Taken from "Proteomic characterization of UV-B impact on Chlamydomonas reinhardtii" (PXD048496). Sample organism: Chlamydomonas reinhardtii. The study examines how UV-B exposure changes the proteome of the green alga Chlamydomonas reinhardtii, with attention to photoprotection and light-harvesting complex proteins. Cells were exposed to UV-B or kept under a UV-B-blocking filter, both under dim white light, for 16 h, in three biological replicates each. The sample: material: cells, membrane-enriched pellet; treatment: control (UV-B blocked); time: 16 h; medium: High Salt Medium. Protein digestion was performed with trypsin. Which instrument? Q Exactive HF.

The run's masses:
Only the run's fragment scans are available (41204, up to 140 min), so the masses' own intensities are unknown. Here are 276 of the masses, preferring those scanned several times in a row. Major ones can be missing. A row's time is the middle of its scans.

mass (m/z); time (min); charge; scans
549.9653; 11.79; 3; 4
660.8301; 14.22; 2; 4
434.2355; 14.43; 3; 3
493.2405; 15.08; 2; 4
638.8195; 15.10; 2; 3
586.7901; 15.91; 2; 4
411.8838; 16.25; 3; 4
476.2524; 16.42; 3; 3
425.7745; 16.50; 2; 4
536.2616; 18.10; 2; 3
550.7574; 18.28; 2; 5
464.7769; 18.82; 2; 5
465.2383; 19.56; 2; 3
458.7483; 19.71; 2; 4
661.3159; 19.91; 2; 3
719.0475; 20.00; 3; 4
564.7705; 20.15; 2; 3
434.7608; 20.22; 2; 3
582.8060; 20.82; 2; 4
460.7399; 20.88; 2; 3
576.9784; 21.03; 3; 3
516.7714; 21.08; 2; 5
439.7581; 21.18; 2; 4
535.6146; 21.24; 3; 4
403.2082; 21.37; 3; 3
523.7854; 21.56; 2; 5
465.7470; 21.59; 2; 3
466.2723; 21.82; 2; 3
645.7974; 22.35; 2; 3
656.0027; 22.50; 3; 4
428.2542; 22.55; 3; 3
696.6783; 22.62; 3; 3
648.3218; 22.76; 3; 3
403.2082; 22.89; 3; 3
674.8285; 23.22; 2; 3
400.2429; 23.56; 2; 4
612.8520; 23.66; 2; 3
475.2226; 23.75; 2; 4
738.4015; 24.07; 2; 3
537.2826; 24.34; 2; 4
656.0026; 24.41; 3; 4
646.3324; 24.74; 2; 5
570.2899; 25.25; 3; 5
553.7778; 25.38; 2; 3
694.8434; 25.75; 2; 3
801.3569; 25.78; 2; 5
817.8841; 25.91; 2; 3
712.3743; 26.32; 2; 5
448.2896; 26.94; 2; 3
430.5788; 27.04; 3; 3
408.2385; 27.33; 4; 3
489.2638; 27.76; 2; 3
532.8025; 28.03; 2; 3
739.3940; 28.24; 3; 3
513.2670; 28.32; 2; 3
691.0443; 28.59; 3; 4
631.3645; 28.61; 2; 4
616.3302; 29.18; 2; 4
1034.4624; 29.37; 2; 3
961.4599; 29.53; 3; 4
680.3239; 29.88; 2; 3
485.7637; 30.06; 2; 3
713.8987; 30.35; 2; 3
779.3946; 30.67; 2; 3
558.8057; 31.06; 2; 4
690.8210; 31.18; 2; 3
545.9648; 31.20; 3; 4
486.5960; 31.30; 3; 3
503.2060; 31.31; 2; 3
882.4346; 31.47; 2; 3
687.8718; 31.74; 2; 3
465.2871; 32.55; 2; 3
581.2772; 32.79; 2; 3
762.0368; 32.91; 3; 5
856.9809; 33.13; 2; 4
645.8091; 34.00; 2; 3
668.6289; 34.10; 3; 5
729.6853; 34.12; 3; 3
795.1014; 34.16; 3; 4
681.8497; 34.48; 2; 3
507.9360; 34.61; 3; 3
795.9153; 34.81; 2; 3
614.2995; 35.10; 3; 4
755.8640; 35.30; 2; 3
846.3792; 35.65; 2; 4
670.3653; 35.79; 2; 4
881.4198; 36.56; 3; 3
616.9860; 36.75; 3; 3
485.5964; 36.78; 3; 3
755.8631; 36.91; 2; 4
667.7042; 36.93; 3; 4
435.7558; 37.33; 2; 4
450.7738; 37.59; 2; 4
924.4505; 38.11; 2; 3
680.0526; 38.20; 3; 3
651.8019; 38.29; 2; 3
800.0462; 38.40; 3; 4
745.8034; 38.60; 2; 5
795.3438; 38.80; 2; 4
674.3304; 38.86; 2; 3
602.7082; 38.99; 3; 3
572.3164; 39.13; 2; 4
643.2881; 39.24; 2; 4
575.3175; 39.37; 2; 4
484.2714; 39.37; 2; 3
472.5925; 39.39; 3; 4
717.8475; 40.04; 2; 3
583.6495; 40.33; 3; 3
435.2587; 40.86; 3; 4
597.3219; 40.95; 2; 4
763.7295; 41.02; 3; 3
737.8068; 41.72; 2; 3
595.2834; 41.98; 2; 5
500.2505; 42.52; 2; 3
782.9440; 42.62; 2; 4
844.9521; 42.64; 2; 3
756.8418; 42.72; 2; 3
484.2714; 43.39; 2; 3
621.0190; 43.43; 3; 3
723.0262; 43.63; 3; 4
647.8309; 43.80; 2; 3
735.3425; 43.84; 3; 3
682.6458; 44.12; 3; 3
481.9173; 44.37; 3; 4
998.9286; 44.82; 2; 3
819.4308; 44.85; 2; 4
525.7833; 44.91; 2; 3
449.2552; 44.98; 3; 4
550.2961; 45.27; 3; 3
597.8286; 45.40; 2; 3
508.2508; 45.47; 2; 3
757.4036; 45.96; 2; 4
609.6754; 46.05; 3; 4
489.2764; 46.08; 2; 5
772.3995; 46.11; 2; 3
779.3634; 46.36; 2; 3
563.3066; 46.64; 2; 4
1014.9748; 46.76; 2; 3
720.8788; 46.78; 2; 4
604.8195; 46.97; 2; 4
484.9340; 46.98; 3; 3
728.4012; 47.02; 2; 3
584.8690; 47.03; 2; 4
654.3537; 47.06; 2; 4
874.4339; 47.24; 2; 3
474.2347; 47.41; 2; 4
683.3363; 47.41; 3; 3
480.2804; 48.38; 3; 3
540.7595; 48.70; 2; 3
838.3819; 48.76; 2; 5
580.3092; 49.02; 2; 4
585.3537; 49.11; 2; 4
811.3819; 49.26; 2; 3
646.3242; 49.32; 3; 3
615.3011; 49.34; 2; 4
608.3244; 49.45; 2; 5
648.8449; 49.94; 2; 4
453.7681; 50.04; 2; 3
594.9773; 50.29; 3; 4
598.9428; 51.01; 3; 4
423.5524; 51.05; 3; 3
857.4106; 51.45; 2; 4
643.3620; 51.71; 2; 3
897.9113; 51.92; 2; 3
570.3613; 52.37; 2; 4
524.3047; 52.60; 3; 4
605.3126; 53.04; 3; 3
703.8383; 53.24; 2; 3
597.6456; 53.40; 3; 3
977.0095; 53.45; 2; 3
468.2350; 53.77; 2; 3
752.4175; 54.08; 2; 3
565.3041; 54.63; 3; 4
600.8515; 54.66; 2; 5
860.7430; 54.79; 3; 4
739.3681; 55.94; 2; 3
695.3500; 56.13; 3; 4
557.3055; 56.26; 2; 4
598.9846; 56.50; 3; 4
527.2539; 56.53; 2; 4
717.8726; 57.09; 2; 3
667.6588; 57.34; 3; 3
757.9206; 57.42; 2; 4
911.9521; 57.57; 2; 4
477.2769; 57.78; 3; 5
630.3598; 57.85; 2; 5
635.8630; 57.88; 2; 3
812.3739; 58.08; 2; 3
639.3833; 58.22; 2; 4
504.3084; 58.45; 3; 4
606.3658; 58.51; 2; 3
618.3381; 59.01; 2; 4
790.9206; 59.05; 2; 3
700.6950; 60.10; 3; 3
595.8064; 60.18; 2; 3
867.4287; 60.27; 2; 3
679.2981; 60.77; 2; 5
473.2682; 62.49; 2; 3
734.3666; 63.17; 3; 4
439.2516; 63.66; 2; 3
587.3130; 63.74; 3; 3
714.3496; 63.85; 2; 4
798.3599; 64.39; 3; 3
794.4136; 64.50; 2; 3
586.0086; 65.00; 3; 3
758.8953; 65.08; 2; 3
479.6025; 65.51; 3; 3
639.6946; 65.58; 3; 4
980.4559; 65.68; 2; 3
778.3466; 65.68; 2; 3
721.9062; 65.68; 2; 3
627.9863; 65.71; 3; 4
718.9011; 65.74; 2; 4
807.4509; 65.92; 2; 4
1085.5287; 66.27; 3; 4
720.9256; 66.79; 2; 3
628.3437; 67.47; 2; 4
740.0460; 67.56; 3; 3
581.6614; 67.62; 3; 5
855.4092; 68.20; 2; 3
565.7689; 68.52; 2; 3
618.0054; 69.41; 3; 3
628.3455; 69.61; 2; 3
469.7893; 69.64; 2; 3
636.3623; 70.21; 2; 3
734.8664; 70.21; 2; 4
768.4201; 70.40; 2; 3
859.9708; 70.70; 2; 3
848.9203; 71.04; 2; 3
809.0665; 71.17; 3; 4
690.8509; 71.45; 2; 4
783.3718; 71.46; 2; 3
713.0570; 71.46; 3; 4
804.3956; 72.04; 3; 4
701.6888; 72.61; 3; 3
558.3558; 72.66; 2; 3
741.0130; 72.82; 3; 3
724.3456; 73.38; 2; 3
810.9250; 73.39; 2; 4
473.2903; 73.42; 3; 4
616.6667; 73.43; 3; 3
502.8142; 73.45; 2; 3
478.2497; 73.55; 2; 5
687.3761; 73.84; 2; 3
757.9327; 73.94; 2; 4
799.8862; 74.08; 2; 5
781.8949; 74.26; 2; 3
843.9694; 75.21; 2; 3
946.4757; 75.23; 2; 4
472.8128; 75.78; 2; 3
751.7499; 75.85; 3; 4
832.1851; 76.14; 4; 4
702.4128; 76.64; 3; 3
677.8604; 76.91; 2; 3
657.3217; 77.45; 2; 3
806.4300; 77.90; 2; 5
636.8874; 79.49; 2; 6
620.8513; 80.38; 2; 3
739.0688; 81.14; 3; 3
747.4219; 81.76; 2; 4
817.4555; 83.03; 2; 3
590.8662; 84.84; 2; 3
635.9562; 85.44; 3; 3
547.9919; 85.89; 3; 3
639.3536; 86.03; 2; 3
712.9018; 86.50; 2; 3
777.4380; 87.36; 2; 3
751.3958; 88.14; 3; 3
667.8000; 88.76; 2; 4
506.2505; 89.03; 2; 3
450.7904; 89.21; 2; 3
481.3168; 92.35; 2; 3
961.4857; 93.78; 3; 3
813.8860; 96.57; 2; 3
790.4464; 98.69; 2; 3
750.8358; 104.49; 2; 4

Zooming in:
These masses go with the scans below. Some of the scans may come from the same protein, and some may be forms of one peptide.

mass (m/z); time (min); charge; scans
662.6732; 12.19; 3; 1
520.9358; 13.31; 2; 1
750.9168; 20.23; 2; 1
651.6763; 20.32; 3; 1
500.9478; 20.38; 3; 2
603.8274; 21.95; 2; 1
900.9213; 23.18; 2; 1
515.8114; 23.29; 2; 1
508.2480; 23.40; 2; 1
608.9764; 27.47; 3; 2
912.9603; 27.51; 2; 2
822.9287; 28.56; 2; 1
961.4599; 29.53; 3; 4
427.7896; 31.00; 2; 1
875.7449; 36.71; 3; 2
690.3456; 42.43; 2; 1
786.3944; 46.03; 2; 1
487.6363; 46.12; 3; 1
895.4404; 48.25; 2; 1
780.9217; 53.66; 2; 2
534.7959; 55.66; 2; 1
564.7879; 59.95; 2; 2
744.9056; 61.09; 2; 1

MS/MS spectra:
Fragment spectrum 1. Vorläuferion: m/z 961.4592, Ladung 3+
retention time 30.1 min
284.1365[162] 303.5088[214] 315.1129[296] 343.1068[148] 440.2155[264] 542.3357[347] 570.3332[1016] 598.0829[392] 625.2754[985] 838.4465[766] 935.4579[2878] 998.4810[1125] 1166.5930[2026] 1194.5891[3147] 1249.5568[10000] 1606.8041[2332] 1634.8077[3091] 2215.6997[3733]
ID: TRAQLPGNC[Carbamidomethyl]PVGPDGLPGC[Carbamidomethyl]PYNTQAGGK
Certainty: 0.60
Could also be: none
Labelled peaks: 315.1129 (PGC[Carbamidomethyl] internal) | 542.3357 (a5) | 570.3332 (b5) | 625.2754 (y12²⁺) | 838.4465 (b8) | 935.4579 (y9) | 998.4810 (b9) | 1194.5891 (b11) | 1249.5568 (y12)

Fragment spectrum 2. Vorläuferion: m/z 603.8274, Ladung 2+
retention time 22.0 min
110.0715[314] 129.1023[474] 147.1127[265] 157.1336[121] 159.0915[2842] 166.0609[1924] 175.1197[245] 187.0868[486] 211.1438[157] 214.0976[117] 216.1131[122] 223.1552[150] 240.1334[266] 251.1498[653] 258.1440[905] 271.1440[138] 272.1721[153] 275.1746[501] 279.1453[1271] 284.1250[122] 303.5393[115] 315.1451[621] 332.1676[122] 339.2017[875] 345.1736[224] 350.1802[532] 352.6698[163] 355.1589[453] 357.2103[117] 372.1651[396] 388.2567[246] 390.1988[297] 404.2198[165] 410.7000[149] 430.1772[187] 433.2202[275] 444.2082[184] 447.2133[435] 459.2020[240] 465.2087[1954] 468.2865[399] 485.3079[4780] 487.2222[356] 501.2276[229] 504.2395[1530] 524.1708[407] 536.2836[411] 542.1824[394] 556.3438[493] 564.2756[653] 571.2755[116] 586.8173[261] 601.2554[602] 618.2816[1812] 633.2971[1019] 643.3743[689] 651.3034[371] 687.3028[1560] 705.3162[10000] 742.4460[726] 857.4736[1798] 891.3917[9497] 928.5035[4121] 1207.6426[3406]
ID: [Formyl]-HIADVSAPLQK
Certainty: 0.90
Could also be: none
Labelled peaks: 110.0715 (Imm-H) | 129.1023 (y1-H2O) | 147.1127 (y1) | 166.0609 (b1) | 251.1498 (a2) | 258.1440 (y2-NH3) | 275.1746 (y2) | 279.1453 (b2) | 332.1676 (b3-H2O) | 339.2017 (PLQ internal) | 350.1802 (b3) | 352.6698 (b7-H2O²⁺) | 388.2567 (y3) | 465.2087 (b4) | 468.2865 (y4-NH3) | 485.3079 (y4) | 536.2836 (a5) | 556.3438 (y5) | 564.2756 (b5) | 633.2971 (b6-H2O) | 643.3743 (y6) | 651.3034 (b6) | 742.4460 (y7) | 857.4736 (y8) | 928.5035 (y9)

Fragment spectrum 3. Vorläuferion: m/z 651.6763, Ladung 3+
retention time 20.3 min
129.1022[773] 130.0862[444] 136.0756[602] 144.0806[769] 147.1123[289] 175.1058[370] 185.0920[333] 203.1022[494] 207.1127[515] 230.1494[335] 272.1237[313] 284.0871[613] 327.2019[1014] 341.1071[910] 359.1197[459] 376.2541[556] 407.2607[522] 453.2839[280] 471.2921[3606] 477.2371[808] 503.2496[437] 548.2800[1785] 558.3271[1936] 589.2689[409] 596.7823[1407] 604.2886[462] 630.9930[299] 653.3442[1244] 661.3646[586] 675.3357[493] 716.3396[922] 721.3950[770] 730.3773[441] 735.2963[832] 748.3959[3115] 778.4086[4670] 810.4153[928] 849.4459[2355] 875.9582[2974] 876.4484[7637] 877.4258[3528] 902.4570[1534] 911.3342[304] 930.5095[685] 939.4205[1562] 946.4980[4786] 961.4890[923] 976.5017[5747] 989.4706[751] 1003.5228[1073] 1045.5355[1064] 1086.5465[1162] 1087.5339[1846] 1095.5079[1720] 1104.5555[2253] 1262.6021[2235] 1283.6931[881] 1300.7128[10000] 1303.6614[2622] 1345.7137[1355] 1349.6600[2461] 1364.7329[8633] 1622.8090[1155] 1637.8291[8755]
ID: TTLGTDPERFC[Carbamidomethyl]TVVTKK
Certainty: 0.90
Could also be: none
Labelled peaks: 129.1022 (y1-H2O) | 130.0862 (y1-NH3) | 147.1123 (y1) | 175.1058 (a2) | 185.0920 (b2-H2O) | 203.1022 (b2) | 376.2541 (y3) | 477.2371 (b9-H2O²⁺) | 810.4153 (y14-H2O²⁺) | 875.9582 (y15²⁺) | 1364.7329 (y11) | 1637.8291 (y14)
Apparently also in the isolation window: VVQVESLASASGR/2 at m/z 651.85, with 327.2019 (b3) | 548.2800 (y6) | 661.3646 (y7) | 748.3959 (y8) | 976.5017 (y10) | 1104.5555 (y11)

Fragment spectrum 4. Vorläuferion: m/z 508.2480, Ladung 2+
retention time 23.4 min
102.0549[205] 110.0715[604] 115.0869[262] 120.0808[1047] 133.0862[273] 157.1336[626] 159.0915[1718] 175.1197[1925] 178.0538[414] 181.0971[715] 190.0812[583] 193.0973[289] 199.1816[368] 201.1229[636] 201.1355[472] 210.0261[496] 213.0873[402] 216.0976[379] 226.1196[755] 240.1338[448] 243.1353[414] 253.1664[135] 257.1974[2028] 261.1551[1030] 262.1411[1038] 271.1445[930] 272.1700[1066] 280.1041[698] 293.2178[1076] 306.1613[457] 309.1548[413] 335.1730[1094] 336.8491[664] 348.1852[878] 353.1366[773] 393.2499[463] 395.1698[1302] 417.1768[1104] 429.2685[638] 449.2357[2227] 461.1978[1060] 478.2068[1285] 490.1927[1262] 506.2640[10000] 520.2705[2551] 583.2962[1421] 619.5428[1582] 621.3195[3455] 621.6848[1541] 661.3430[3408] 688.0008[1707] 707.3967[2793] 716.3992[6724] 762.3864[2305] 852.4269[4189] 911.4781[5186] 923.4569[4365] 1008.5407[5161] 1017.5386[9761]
ID: [Gln->pyro-Glu]-QPWTATSNK
Certainty: 0.95
Could also be: none
Labelled peaks: 159.0915 (Imm-W) | 181.0971 (a2) | 261.1551 (y2) | 348.1852 (y3) | 395.1698 (b3) | 449.2357 (y4) | 478.2068 (b4-H2O) | 520.2705 (y5) | 621.3195 (y6)

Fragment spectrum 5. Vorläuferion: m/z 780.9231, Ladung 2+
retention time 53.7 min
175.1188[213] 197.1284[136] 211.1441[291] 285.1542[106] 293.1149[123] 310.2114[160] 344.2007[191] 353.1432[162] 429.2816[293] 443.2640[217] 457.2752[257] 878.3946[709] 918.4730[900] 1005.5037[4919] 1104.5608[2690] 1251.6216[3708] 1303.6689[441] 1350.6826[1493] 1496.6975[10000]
ID: LPVFVSGTIVDNSGR
Certainty: 0.90
Could also be: none
Labelled peaks: 175.1188 (y1) | 197.1284 (PV internal) | 211.1441 (b2) | 310.2114 (b3) | 429.2816 (a4) | 443.2640 (PVFV internal) | 457.2752 (b4) | 918.4730 (y9) | 1005.5037 (y10) | 1104.5608 (y11) | 1251.6216 (y12) | 1350.6826 (y13)

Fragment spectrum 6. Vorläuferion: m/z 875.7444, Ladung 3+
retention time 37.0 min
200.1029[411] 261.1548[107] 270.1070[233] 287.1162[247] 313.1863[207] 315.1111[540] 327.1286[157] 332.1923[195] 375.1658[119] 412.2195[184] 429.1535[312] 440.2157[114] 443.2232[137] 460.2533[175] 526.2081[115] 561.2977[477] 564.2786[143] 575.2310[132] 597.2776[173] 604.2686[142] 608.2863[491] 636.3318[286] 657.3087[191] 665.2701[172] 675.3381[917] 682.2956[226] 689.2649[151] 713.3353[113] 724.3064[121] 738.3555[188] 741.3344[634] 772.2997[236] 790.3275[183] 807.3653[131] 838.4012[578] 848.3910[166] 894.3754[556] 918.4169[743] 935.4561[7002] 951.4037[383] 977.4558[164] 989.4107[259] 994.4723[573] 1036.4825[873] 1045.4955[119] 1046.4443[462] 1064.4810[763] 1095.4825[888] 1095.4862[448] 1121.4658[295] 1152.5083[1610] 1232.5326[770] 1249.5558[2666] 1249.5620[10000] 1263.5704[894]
ID: AQLPGNC[Carbamidomethyl]PVGPDGLPGC[Carbamidomethyl]PYNTQAGGK
Certainty: 0.99
Could also be: none
Labelled peaks: 200.1029 (b2) | 261.1548 (y3) | 270.1070 (GPD internal) | 313.1863 (b3) | 315.1111 (PGC[Carbamidomethyl] internal) | 327.1286 (GPDG internal) | 332.1923 (y4) | 375.1658 (PYN internal) | 429.1535 (PGNC[Carbamidomethyl] internal) | 443.2232 (y5-NH3) | 460.2533 (y5) | 526.2081 (PGNC[Carbamidomethyl]P internal) | 561.2977 (y6) | 564.2786 (b6-NH3) | 575.2310 (PGC[Carbamidomethyl]PY internal) | 604.2686 (PYNTQ internal) | 675.3381 (y7) | 689.2649 (PGC[Carbamidomethyl]PYN internal) | 713.3353 (a7) | 724.3064 (b7-NH3) | 741.3344 (b7) | 807.3653 (y16-H2O²⁺) | 935.4561 (y9) | 977.4558 (b10-NH3) | 994.4723 (b10) | 1095.4862 (y10) | 1152.5083 (y11) | 1232.5326 (y12-NH3) | 1249.5620 (y12) | 1263.5704 (b13)

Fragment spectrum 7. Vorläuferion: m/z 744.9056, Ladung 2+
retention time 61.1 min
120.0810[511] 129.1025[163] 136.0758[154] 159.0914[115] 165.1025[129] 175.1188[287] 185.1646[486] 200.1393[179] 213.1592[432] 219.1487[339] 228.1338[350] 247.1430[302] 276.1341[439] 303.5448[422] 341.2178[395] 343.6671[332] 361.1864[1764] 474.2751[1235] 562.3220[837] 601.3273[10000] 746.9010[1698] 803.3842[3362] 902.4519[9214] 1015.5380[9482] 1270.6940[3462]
ID: FVNLLVSDPEISR
Certainty: 0.99
Could also be: none
Labelled peaks: 120.0810 (Imm-F) | 175.1188 (y1) | 185.1646 (LV-CO internal) | 200.1393 (NL-CO internal) | 213.1592 (LV internal) | 219.1487 (a2) | 228.1338 (NL internal) | 247.1430 (b2) | 341.2178 (NLL internal) | 361.1864 (b3) | 474.2751 (b4) | 601.3273 (y5) | 803.3842 (y7) | 902.4519 (y8) | 1015.5380 (y9)

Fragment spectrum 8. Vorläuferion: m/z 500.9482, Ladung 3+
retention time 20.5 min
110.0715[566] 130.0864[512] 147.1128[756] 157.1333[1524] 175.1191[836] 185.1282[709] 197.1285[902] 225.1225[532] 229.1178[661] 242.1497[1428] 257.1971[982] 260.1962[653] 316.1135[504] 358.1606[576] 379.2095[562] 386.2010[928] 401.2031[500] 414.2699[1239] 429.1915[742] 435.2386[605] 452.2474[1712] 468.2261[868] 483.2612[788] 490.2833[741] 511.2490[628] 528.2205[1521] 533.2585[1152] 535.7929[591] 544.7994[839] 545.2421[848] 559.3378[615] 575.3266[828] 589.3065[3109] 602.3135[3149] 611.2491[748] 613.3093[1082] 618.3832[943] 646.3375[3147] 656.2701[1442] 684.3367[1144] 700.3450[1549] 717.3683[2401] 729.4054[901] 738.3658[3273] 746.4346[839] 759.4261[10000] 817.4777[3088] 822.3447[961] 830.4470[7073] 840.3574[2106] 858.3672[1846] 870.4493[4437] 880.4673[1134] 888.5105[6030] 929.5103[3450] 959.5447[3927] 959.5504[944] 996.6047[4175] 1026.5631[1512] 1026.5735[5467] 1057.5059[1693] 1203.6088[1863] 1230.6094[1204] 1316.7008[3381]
ID: ALLDEAAAQKTELK
Certainty: 0.99
Could also be: none
Labelled peaks: 130.0864 (y1-NH3) | 147.1128 (y1) | 157.1333 (a2) | 185.1282 (b2) | 260.1962 (y2) | 316.1135 (DEA internal) | 358.1606 (LDE internal) | 490.2833 (y4) | 535.7929 (y10-H2O²⁺) | 544.7994 (y10²⁺) | 602.3135 (y11²⁺) | 613.3093 (b6) | 618.3832 (y5) | 729.4054 (y6-NH3) | 746.4346 (y6) | 817.4777 (y7) | 888.5105 (y8) | 959.5504 (y9) | 1203.6088 (y11) | 1316.7008 (y12)

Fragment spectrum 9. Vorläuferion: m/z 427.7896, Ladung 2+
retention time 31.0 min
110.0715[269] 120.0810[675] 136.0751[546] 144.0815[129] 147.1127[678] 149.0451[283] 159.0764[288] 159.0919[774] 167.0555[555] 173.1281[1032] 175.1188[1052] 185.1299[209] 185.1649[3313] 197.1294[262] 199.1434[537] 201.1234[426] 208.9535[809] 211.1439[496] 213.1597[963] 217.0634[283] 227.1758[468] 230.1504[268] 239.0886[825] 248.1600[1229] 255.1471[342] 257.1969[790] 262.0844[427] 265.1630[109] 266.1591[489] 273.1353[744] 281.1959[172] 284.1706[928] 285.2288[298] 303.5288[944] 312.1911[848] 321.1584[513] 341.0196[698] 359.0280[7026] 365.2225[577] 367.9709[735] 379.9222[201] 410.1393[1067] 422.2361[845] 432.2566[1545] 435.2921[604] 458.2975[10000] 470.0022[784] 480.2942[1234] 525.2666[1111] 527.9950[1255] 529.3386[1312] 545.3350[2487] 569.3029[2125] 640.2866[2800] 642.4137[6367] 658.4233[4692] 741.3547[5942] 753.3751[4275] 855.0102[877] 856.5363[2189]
ID: LVLAPLTK
Certainty: 0.98
Could also be: none
Labelled peaks: 147.1127 (y1) | 185.1649 (a2) | 213.1597 (b2) | 230.1504 (y2-H2O) | 248.1600 (y2) | 312.1911 (PLT internal) | 458.2975 (y4) | 529.3386 (y5) | 642.4137 (y6)

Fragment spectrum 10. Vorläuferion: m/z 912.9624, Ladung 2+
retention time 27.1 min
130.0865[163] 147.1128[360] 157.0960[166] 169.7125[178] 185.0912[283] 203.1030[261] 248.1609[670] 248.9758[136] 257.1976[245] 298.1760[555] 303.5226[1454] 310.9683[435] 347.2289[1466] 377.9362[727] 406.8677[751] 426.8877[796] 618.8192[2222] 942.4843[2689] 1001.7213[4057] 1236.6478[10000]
Compared with scan 3, the neutral mass is about 128.10 Da lighter. Shared peaks include that scan's b2 and y1. Moved by the same mass: that scan's y3 to 248.1609 (y2 here), y11 to 1236.6478 (y10 here).
ID: TTLGTDPERFC[Carbamidomethyl]TVVTK
Certainty: 0.90
Could also be: none
Labelled peaks: 130.0865 (y1-NH3) | 147.1128 (y1) | 185.0912 (b2-H2O) | 203.1030 (b2) | 248.1609 (y2) | 298.1760 (b3-H2O) | 347.2289 (y3) | 618.8192 (y10²⁺) | 1236.6478 (y10)

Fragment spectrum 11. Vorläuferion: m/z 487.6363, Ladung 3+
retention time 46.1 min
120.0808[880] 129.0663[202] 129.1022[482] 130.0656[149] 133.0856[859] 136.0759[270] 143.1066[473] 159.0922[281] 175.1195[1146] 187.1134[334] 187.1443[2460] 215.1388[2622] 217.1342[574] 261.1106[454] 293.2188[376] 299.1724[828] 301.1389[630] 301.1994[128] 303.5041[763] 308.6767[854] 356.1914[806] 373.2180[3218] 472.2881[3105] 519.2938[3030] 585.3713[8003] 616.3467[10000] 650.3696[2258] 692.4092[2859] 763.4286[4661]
ID: ILHTINALLVPTR
Certainty: 0.90
Could also be: none
Labelled peaks: 175.1195 (y1) | 187.1134 (y3²⁺) | 299.1724 (INA internal) | 356.1914 (y3-NH3) | 373.2180 (y3) | 472.2881 (y4) | 585.3713 (y5) | 692.4092 (b6)

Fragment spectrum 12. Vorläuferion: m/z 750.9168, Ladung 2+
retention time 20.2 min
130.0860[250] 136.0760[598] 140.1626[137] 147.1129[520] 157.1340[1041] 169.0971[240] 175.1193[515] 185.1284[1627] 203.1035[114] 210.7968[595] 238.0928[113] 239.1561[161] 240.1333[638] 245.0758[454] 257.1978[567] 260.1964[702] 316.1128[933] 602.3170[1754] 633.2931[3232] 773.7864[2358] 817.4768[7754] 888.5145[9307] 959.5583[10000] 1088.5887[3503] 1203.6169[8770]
The same neutral mass as scan 8, in a different charge state and at about the same time. The peaks in common include that scan's b2, y1, y2, y7, y8, y9, y11 and y11²⁺.
ID: ALLDEAAAQKTELK
Certainty: 0.99
Could also be: none
Labelled peaks: 130.0860 (y1-NH3) | 147.1129 (y1) | 157.1340 (a2) | 185.1284 (b2) | 245.0758 (DE internal) | 260.1964 (y2) | 316.1128 (DEA internal) | 602.3170 (y11²⁺) | 817.4768 (y7) | 888.5145 (y8) | 959.5583 (y9) | 1088.5887 (y10) | 1203.6169 (y11)

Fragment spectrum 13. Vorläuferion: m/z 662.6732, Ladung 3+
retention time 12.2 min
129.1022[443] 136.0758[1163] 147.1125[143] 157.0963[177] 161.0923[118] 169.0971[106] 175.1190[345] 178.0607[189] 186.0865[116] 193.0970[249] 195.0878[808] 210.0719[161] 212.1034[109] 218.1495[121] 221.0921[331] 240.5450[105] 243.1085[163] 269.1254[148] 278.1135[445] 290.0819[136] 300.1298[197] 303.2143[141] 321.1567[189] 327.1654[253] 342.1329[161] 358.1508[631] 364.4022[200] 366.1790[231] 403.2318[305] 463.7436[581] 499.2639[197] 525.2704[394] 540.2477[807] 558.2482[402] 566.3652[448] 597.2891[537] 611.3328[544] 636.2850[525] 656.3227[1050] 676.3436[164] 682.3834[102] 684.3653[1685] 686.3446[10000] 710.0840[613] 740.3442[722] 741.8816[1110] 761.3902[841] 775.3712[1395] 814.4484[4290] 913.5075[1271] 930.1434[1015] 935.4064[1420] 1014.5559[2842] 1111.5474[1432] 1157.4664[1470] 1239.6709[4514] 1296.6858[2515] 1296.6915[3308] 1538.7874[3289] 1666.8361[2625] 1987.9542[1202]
ID: VGYGAGNAGPQTVKPGEGGAAK
Certainty: 0.99
Could also be: none
Labelled peaks: 129.1022 (a2) | 136.0758 (Imm-Y) | 147.1125 (y1) | 157.0963 (b2) | 186.0865 (NA internal) | 193.0970 (GY-CO internal) | 218.1495 (y2) | 221.0921 (GY internal) | 243.1085 (AGN internal) | 278.1135 (GYG internal) | 300.1298 (GAGN internal) | 327.1654 (PQT internal) | 403.2318 (y5) | 499.2639 (y11-NH3²⁺) | 611.3328 (y13-H2O²⁺) | 684.3653 (y15²⁺) | 686.3446 (y8) | 761.3902 (y17-NH3²⁺) | 913.5075 (y10) | 1014.5559 (y11) | 1239.6709 (y13) | 1296.6915 (y14) | 1538.7874 (y17) | 1666.8361 (y19)

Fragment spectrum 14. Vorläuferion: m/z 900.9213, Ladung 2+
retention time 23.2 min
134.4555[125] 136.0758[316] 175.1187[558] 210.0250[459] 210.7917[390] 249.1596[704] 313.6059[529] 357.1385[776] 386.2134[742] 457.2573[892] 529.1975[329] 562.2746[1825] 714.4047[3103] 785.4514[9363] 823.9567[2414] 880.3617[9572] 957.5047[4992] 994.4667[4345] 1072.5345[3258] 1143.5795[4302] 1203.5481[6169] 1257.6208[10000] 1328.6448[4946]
ID: SGADAAANADGDAPLLSER
Certainty: 0.90
Could also be: none
Labelled peaks: 175.1187 (y1) | 714.4047 (y6) | 785.4514 (y7) | 957.5047 (y9) | 1072.5345 (y10) | 1143.5795 (y11) | 1257.6208 (y12) | 1328.6448 (y13)

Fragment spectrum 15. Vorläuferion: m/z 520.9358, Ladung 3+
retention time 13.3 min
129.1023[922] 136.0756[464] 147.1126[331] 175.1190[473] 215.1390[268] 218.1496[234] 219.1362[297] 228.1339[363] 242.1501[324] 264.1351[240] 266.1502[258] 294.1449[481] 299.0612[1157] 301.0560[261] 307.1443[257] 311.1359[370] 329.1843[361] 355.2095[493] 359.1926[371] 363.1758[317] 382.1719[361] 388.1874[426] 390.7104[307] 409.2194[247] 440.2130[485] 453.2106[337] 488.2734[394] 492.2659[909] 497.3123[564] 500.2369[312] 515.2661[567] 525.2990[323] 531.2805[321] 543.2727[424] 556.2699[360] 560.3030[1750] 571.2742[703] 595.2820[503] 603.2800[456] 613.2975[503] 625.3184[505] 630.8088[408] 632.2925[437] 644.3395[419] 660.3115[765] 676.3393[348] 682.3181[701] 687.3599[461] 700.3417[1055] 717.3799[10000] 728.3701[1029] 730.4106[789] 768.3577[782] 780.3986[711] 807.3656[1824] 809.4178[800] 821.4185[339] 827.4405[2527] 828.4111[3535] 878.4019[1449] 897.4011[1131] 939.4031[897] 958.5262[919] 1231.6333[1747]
ID: [Gln->pyro-Glu]-QTVQYIQPQHHAK
Certainty: 0.99
Could also be: none
Labelled peaks: 129.1023 (y1-H2O) | 136.0756 (Imm-Y) | 147.1126 (y1) | 218.1496 (y2) | 228.1339 (VQ internal) | 242.1501 (IQ internal) | 294.1449 (b3-H2O) | 329.1843 (TVQ internal) | 355.2095 (y3) | 359.1926 (y6²⁺) | 363.1758 (PQH internal) | 440.2130 (b4) | 492.2659 (y4) | 500.2369 (PQHH internal) | 515.2661 (parent-NH3³⁺) | 571.2742 (PQHHA internal) | 595.2820 (b10-NH3²⁺) | 603.2800 (b5) | 625.3184 (y10²⁺) | 700.3417 (y6-NH3) | 717.3799 (y6) | 828.4111 (y7-NH3) | 958.5262 (y8)

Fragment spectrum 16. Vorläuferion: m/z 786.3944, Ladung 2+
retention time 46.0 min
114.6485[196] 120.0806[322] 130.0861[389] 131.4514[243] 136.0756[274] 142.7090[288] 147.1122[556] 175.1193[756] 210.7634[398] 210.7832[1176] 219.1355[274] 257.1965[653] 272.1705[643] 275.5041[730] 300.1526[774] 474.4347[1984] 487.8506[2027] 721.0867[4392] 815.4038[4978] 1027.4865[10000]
ID: not identified

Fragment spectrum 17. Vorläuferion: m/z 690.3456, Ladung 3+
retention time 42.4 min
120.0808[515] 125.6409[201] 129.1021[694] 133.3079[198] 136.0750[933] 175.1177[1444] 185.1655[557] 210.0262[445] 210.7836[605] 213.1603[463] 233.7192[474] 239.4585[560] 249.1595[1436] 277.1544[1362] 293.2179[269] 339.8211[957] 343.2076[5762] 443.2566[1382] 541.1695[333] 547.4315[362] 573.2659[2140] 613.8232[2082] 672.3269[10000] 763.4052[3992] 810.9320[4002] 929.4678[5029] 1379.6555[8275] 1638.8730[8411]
ID: YIEPLPTNPDGTVVDDPAR
Certainty: 0.90
Could also be: none
Labelled peaks: 136.0750 (Imm-Y) | 175.1177 (y1) | 249.1595 (a2) | 277.1544 (b2) | 343.2076 (y3) | 573.2659 (y5) | 672.3269 (y6) | 929.4678 (y9)

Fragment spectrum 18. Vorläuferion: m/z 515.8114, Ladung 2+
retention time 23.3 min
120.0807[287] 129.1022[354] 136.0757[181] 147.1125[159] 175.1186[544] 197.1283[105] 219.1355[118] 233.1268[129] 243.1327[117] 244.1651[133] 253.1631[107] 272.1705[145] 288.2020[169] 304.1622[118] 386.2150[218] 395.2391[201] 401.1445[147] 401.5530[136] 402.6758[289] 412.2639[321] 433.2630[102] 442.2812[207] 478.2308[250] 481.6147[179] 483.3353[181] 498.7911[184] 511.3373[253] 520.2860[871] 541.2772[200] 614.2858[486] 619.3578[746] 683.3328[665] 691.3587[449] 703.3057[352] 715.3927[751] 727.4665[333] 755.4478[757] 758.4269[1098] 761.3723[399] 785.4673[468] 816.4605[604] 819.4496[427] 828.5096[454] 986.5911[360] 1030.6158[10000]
ID: AAIRVPFTR
Certainty: 0.98
Could also be: none
Labelled peaks: 120.0807 (Imm-F) | 175.1186 (y1) | 395.2391 (b4-NH3) | 412.2639 (b4) | 483.3353 (a5) | 511.3373 (b5) | 520.2860 (y4) | 619.3578 (y5) | 755.4478 (b7) | 758.4269 (y6-NH3) | 1030.6158 (parent)

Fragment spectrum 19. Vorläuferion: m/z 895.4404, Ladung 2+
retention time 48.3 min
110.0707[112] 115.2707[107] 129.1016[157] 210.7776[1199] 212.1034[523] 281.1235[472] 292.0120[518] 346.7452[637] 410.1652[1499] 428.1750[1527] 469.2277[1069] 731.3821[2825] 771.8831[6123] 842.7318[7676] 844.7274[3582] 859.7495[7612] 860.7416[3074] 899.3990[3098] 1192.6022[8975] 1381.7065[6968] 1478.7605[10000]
ID: no confident match

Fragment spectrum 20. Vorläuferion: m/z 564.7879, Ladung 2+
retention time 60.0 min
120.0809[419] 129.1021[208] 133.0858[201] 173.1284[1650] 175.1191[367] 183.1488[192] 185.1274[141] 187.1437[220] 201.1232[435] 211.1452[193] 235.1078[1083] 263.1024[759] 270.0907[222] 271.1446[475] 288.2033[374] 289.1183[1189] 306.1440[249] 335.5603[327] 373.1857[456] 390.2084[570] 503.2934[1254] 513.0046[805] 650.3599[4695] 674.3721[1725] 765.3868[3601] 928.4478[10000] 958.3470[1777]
ID: SIYDFLSQR
Certainty: 0.99
Could also be: none
Labelled peaks: 120.0809 (Imm-F) | 173.1284 (a2) | 175.1191 (y1) | 201.1232 (b2) | 235.1078 (DF-CO internal) | 263.1024 (DF internal) | 373.1857 (y3-NH3) | 390.2084 (y3) | 503.2934 (y4) | 650.3599 (y5) | 765.3868 (y6) | 928.4478 (y7)

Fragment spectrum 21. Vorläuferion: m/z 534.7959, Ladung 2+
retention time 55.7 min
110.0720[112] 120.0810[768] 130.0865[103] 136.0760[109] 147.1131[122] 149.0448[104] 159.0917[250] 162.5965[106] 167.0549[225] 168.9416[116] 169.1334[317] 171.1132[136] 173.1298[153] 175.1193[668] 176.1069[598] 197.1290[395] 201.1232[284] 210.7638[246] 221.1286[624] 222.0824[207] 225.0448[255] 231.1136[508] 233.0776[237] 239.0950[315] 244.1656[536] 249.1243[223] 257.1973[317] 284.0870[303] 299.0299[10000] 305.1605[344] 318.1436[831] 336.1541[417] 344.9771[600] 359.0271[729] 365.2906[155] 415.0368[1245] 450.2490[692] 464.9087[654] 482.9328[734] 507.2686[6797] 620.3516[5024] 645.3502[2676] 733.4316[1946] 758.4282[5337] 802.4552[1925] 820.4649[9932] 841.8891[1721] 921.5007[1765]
ID: FTSLLGGAFR
Certainty: 0.99
Could also be: none
Labelled peaks: 120.0810 (Imm-F) | 171.1132 (LG internal) | 173.1298 (SL-CO internal) | 175.1193 (y1) | 201.1232 (SL internal) | 221.1286 (a2) | 231.1136 (b2-H2O) | 249.1243 (b2) | 305.1605 (y2-NH3) | 318.1436 (b3-H2O) | 336.1541 (b3) | 450.2490 (y4) | 507.2686 (y5) | 620.3516 (y6) | 733.4316 (y7) | 802.4552 (y8-H2O) | 820.4649 (y8) | 921.5007 (y9)

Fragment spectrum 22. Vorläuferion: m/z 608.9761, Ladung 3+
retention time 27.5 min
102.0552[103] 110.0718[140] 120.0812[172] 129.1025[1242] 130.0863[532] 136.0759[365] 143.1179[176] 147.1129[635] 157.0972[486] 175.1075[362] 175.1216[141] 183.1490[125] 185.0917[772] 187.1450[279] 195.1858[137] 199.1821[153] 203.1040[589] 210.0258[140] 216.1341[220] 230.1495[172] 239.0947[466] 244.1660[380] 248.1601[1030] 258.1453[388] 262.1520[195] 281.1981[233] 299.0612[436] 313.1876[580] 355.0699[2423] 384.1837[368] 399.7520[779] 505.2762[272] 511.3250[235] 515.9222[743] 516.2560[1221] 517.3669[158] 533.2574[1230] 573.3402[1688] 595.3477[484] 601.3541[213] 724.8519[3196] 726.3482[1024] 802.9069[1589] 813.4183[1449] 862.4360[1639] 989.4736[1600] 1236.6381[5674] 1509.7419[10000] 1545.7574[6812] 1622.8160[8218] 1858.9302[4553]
The same neutral mass as scan 10, in a different charge state and at about the same time. Recurring here: that scan's b2, y1, y2 and y10.
ID: TTLGTDPERFC[Carbamidomethyl]TVVTK
Certainty: 0.90
Could also be: none
Labelled peaks: 102.0552 (Imm-E) | 120.0812 (Imm-F) | 129.1025 (y1-H2O) | 130.0863 (y1-NH3) | 147.1129 (y1) | 175.1075 (a2) | 185.0917 (b2-H2O) | 203.1040 (b2) | 230.1495 (y2-H2O) | 248.1601 (y2) | 802.9069 (y14-H2O²⁺) | 862.4360 (y15²⁺) | 1236.6381 (y10) | 1509.7419 (y13) | 1622.8160 (y14)

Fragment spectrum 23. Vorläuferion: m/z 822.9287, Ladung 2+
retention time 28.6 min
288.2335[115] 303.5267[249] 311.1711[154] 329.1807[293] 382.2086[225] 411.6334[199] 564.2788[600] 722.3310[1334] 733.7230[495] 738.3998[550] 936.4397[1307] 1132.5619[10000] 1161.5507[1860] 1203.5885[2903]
ID: ALSGIAPVVDASSSQSR
Certainty: 0.90
Could also be: none
Labelled peaks: 311.1711 (b4-H2O) | 329.1807 (b4) | 564.2788 (y5) | 722.3310 (y7) | 936.4397 (y9) | 1132.5619 (y11) | 1203.5885 (y12)

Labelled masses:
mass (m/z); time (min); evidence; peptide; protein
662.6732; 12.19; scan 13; VGYGAGNAGPQTVKPGEGGAAK; a variant or close relative of YPTC4
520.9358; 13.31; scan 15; [Gln->pyro-Glu]-QTVQYIQPQHHAK; RNA cytidine acetyltransferase (A0A2K3DYI2)
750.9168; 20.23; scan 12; ALLDEAAAQKTELK; Peptidase M24 domain-containing protein (A8JAW4)
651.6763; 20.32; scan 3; TTLGTDPERFC[Carbamidomethyl]TVVTKK; FAS1 domain-containing protein (A0A2K3DDA0)
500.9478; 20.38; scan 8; ALLDEAAAQKTELK; Peptidase M24 domain-containing protein (A8JAW4)
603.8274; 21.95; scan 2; [Formyl]-HIADVSAPLQK; Peptidase M24 domain-containing protein (A8JAW4)
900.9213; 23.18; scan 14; SGADAAANADGDAPLLSER; RNA cytidine acetyltransferase (A0A2K3DYI2)
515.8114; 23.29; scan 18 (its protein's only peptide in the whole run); AAIRVPFTR; Uncharacterized protein (A8HSV0) (rests on one peptide)
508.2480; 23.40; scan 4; [Gln->pyro-Glu]-QPWTATSNK; FAS1 domain-containing protein (A0A2K3DDA0)
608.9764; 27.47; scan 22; TTLGTDPERFC[Carbamidomethyl]TVVTK; FAS1 domain-containing protein (A0A2K3DDA0)
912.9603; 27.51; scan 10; TTLGTDPERFC[Carbamidomethyl]TVVTK; FAS1 domain-containing protein (A0A2K3DDA0)
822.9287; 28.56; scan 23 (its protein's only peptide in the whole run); ALSGIAPVVDASSSQSR; CCB4 (A5H8I1) (rests on one peptide)
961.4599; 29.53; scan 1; TRAQLPGNC[Carbamidomethyl]PVGPDGLPGC[Carbamidomethyl]PYNTQAGGK (uncertain); FAS1 domain-containing protein (A0A2K3DDA0), if the peptide is right
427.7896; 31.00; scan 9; LVLAPLTK; tRNA-dihydrouridine(47) synthase [NAD(P)(+)] (A0A2K3D9C3)
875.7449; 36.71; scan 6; AQLPGNC[Carbamidomethyl]PVGPDGLPGC[Carbamidomethyl]PYNTQAGGK; FAS1 domain-containing protein (A0A2K3DDA0)
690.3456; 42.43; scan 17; YIEPLPTNPDGTVVDDPAR; RNA cytidine acetyltransferase (A0A2K3DYI2)
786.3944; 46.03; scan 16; no label; -
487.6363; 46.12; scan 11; ILHTINALLVPTR; a variant or close relative of FAS1 domain-containing protein (A0A2K3DDA0)
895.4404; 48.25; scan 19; no label; -
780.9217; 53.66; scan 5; LPVFVSGTIVDNSGR; methionine synthase (A0A2K3DLZ7)
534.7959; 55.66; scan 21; FTSLLGGAFR; RNA cytidine acetyltransferase (A0A2K3DYI2)
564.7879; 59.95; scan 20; SIYDFLSQR; a variant or close relative of FAS1 domain-containing protein (A0A2K3DDA0)
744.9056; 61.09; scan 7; FVNLLVSDPEISR; methionine synthase (A0A2K3DLZ7)

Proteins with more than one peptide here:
- Scans 2, 8 and 12: 2 peptides of Peptidase M24 domain-containing protein (CHLRE_13g604650v5, A8JAW4). These scans cover residues 159-169 and 278-291 of its 387 residues.
- Scans 3, 4, 6, 10, 11, 20 and 22: 6 peptides of FAS1 domain-containing protein (CHLRE_09g394200v5, A0A2K3DDA0) or of its close relatives. Scan 1 may belong here too.
- Scans 5 and 7: 2 peptides of methionine synthase (CHLRE_06g250902v5, A0A2K3DLZ7). These scans cover residues 278-292 and 492-504 of its 2453 residues.
- Scans 14, 15, 17 and 21: 4 peptides of RNA cytidine acetyltransferase (CHLRE_03g192850v5, A0A2K3DYI2). These scans cover residues 214-232, 369-381, 703-721 and 811-820 of its 1093 residues.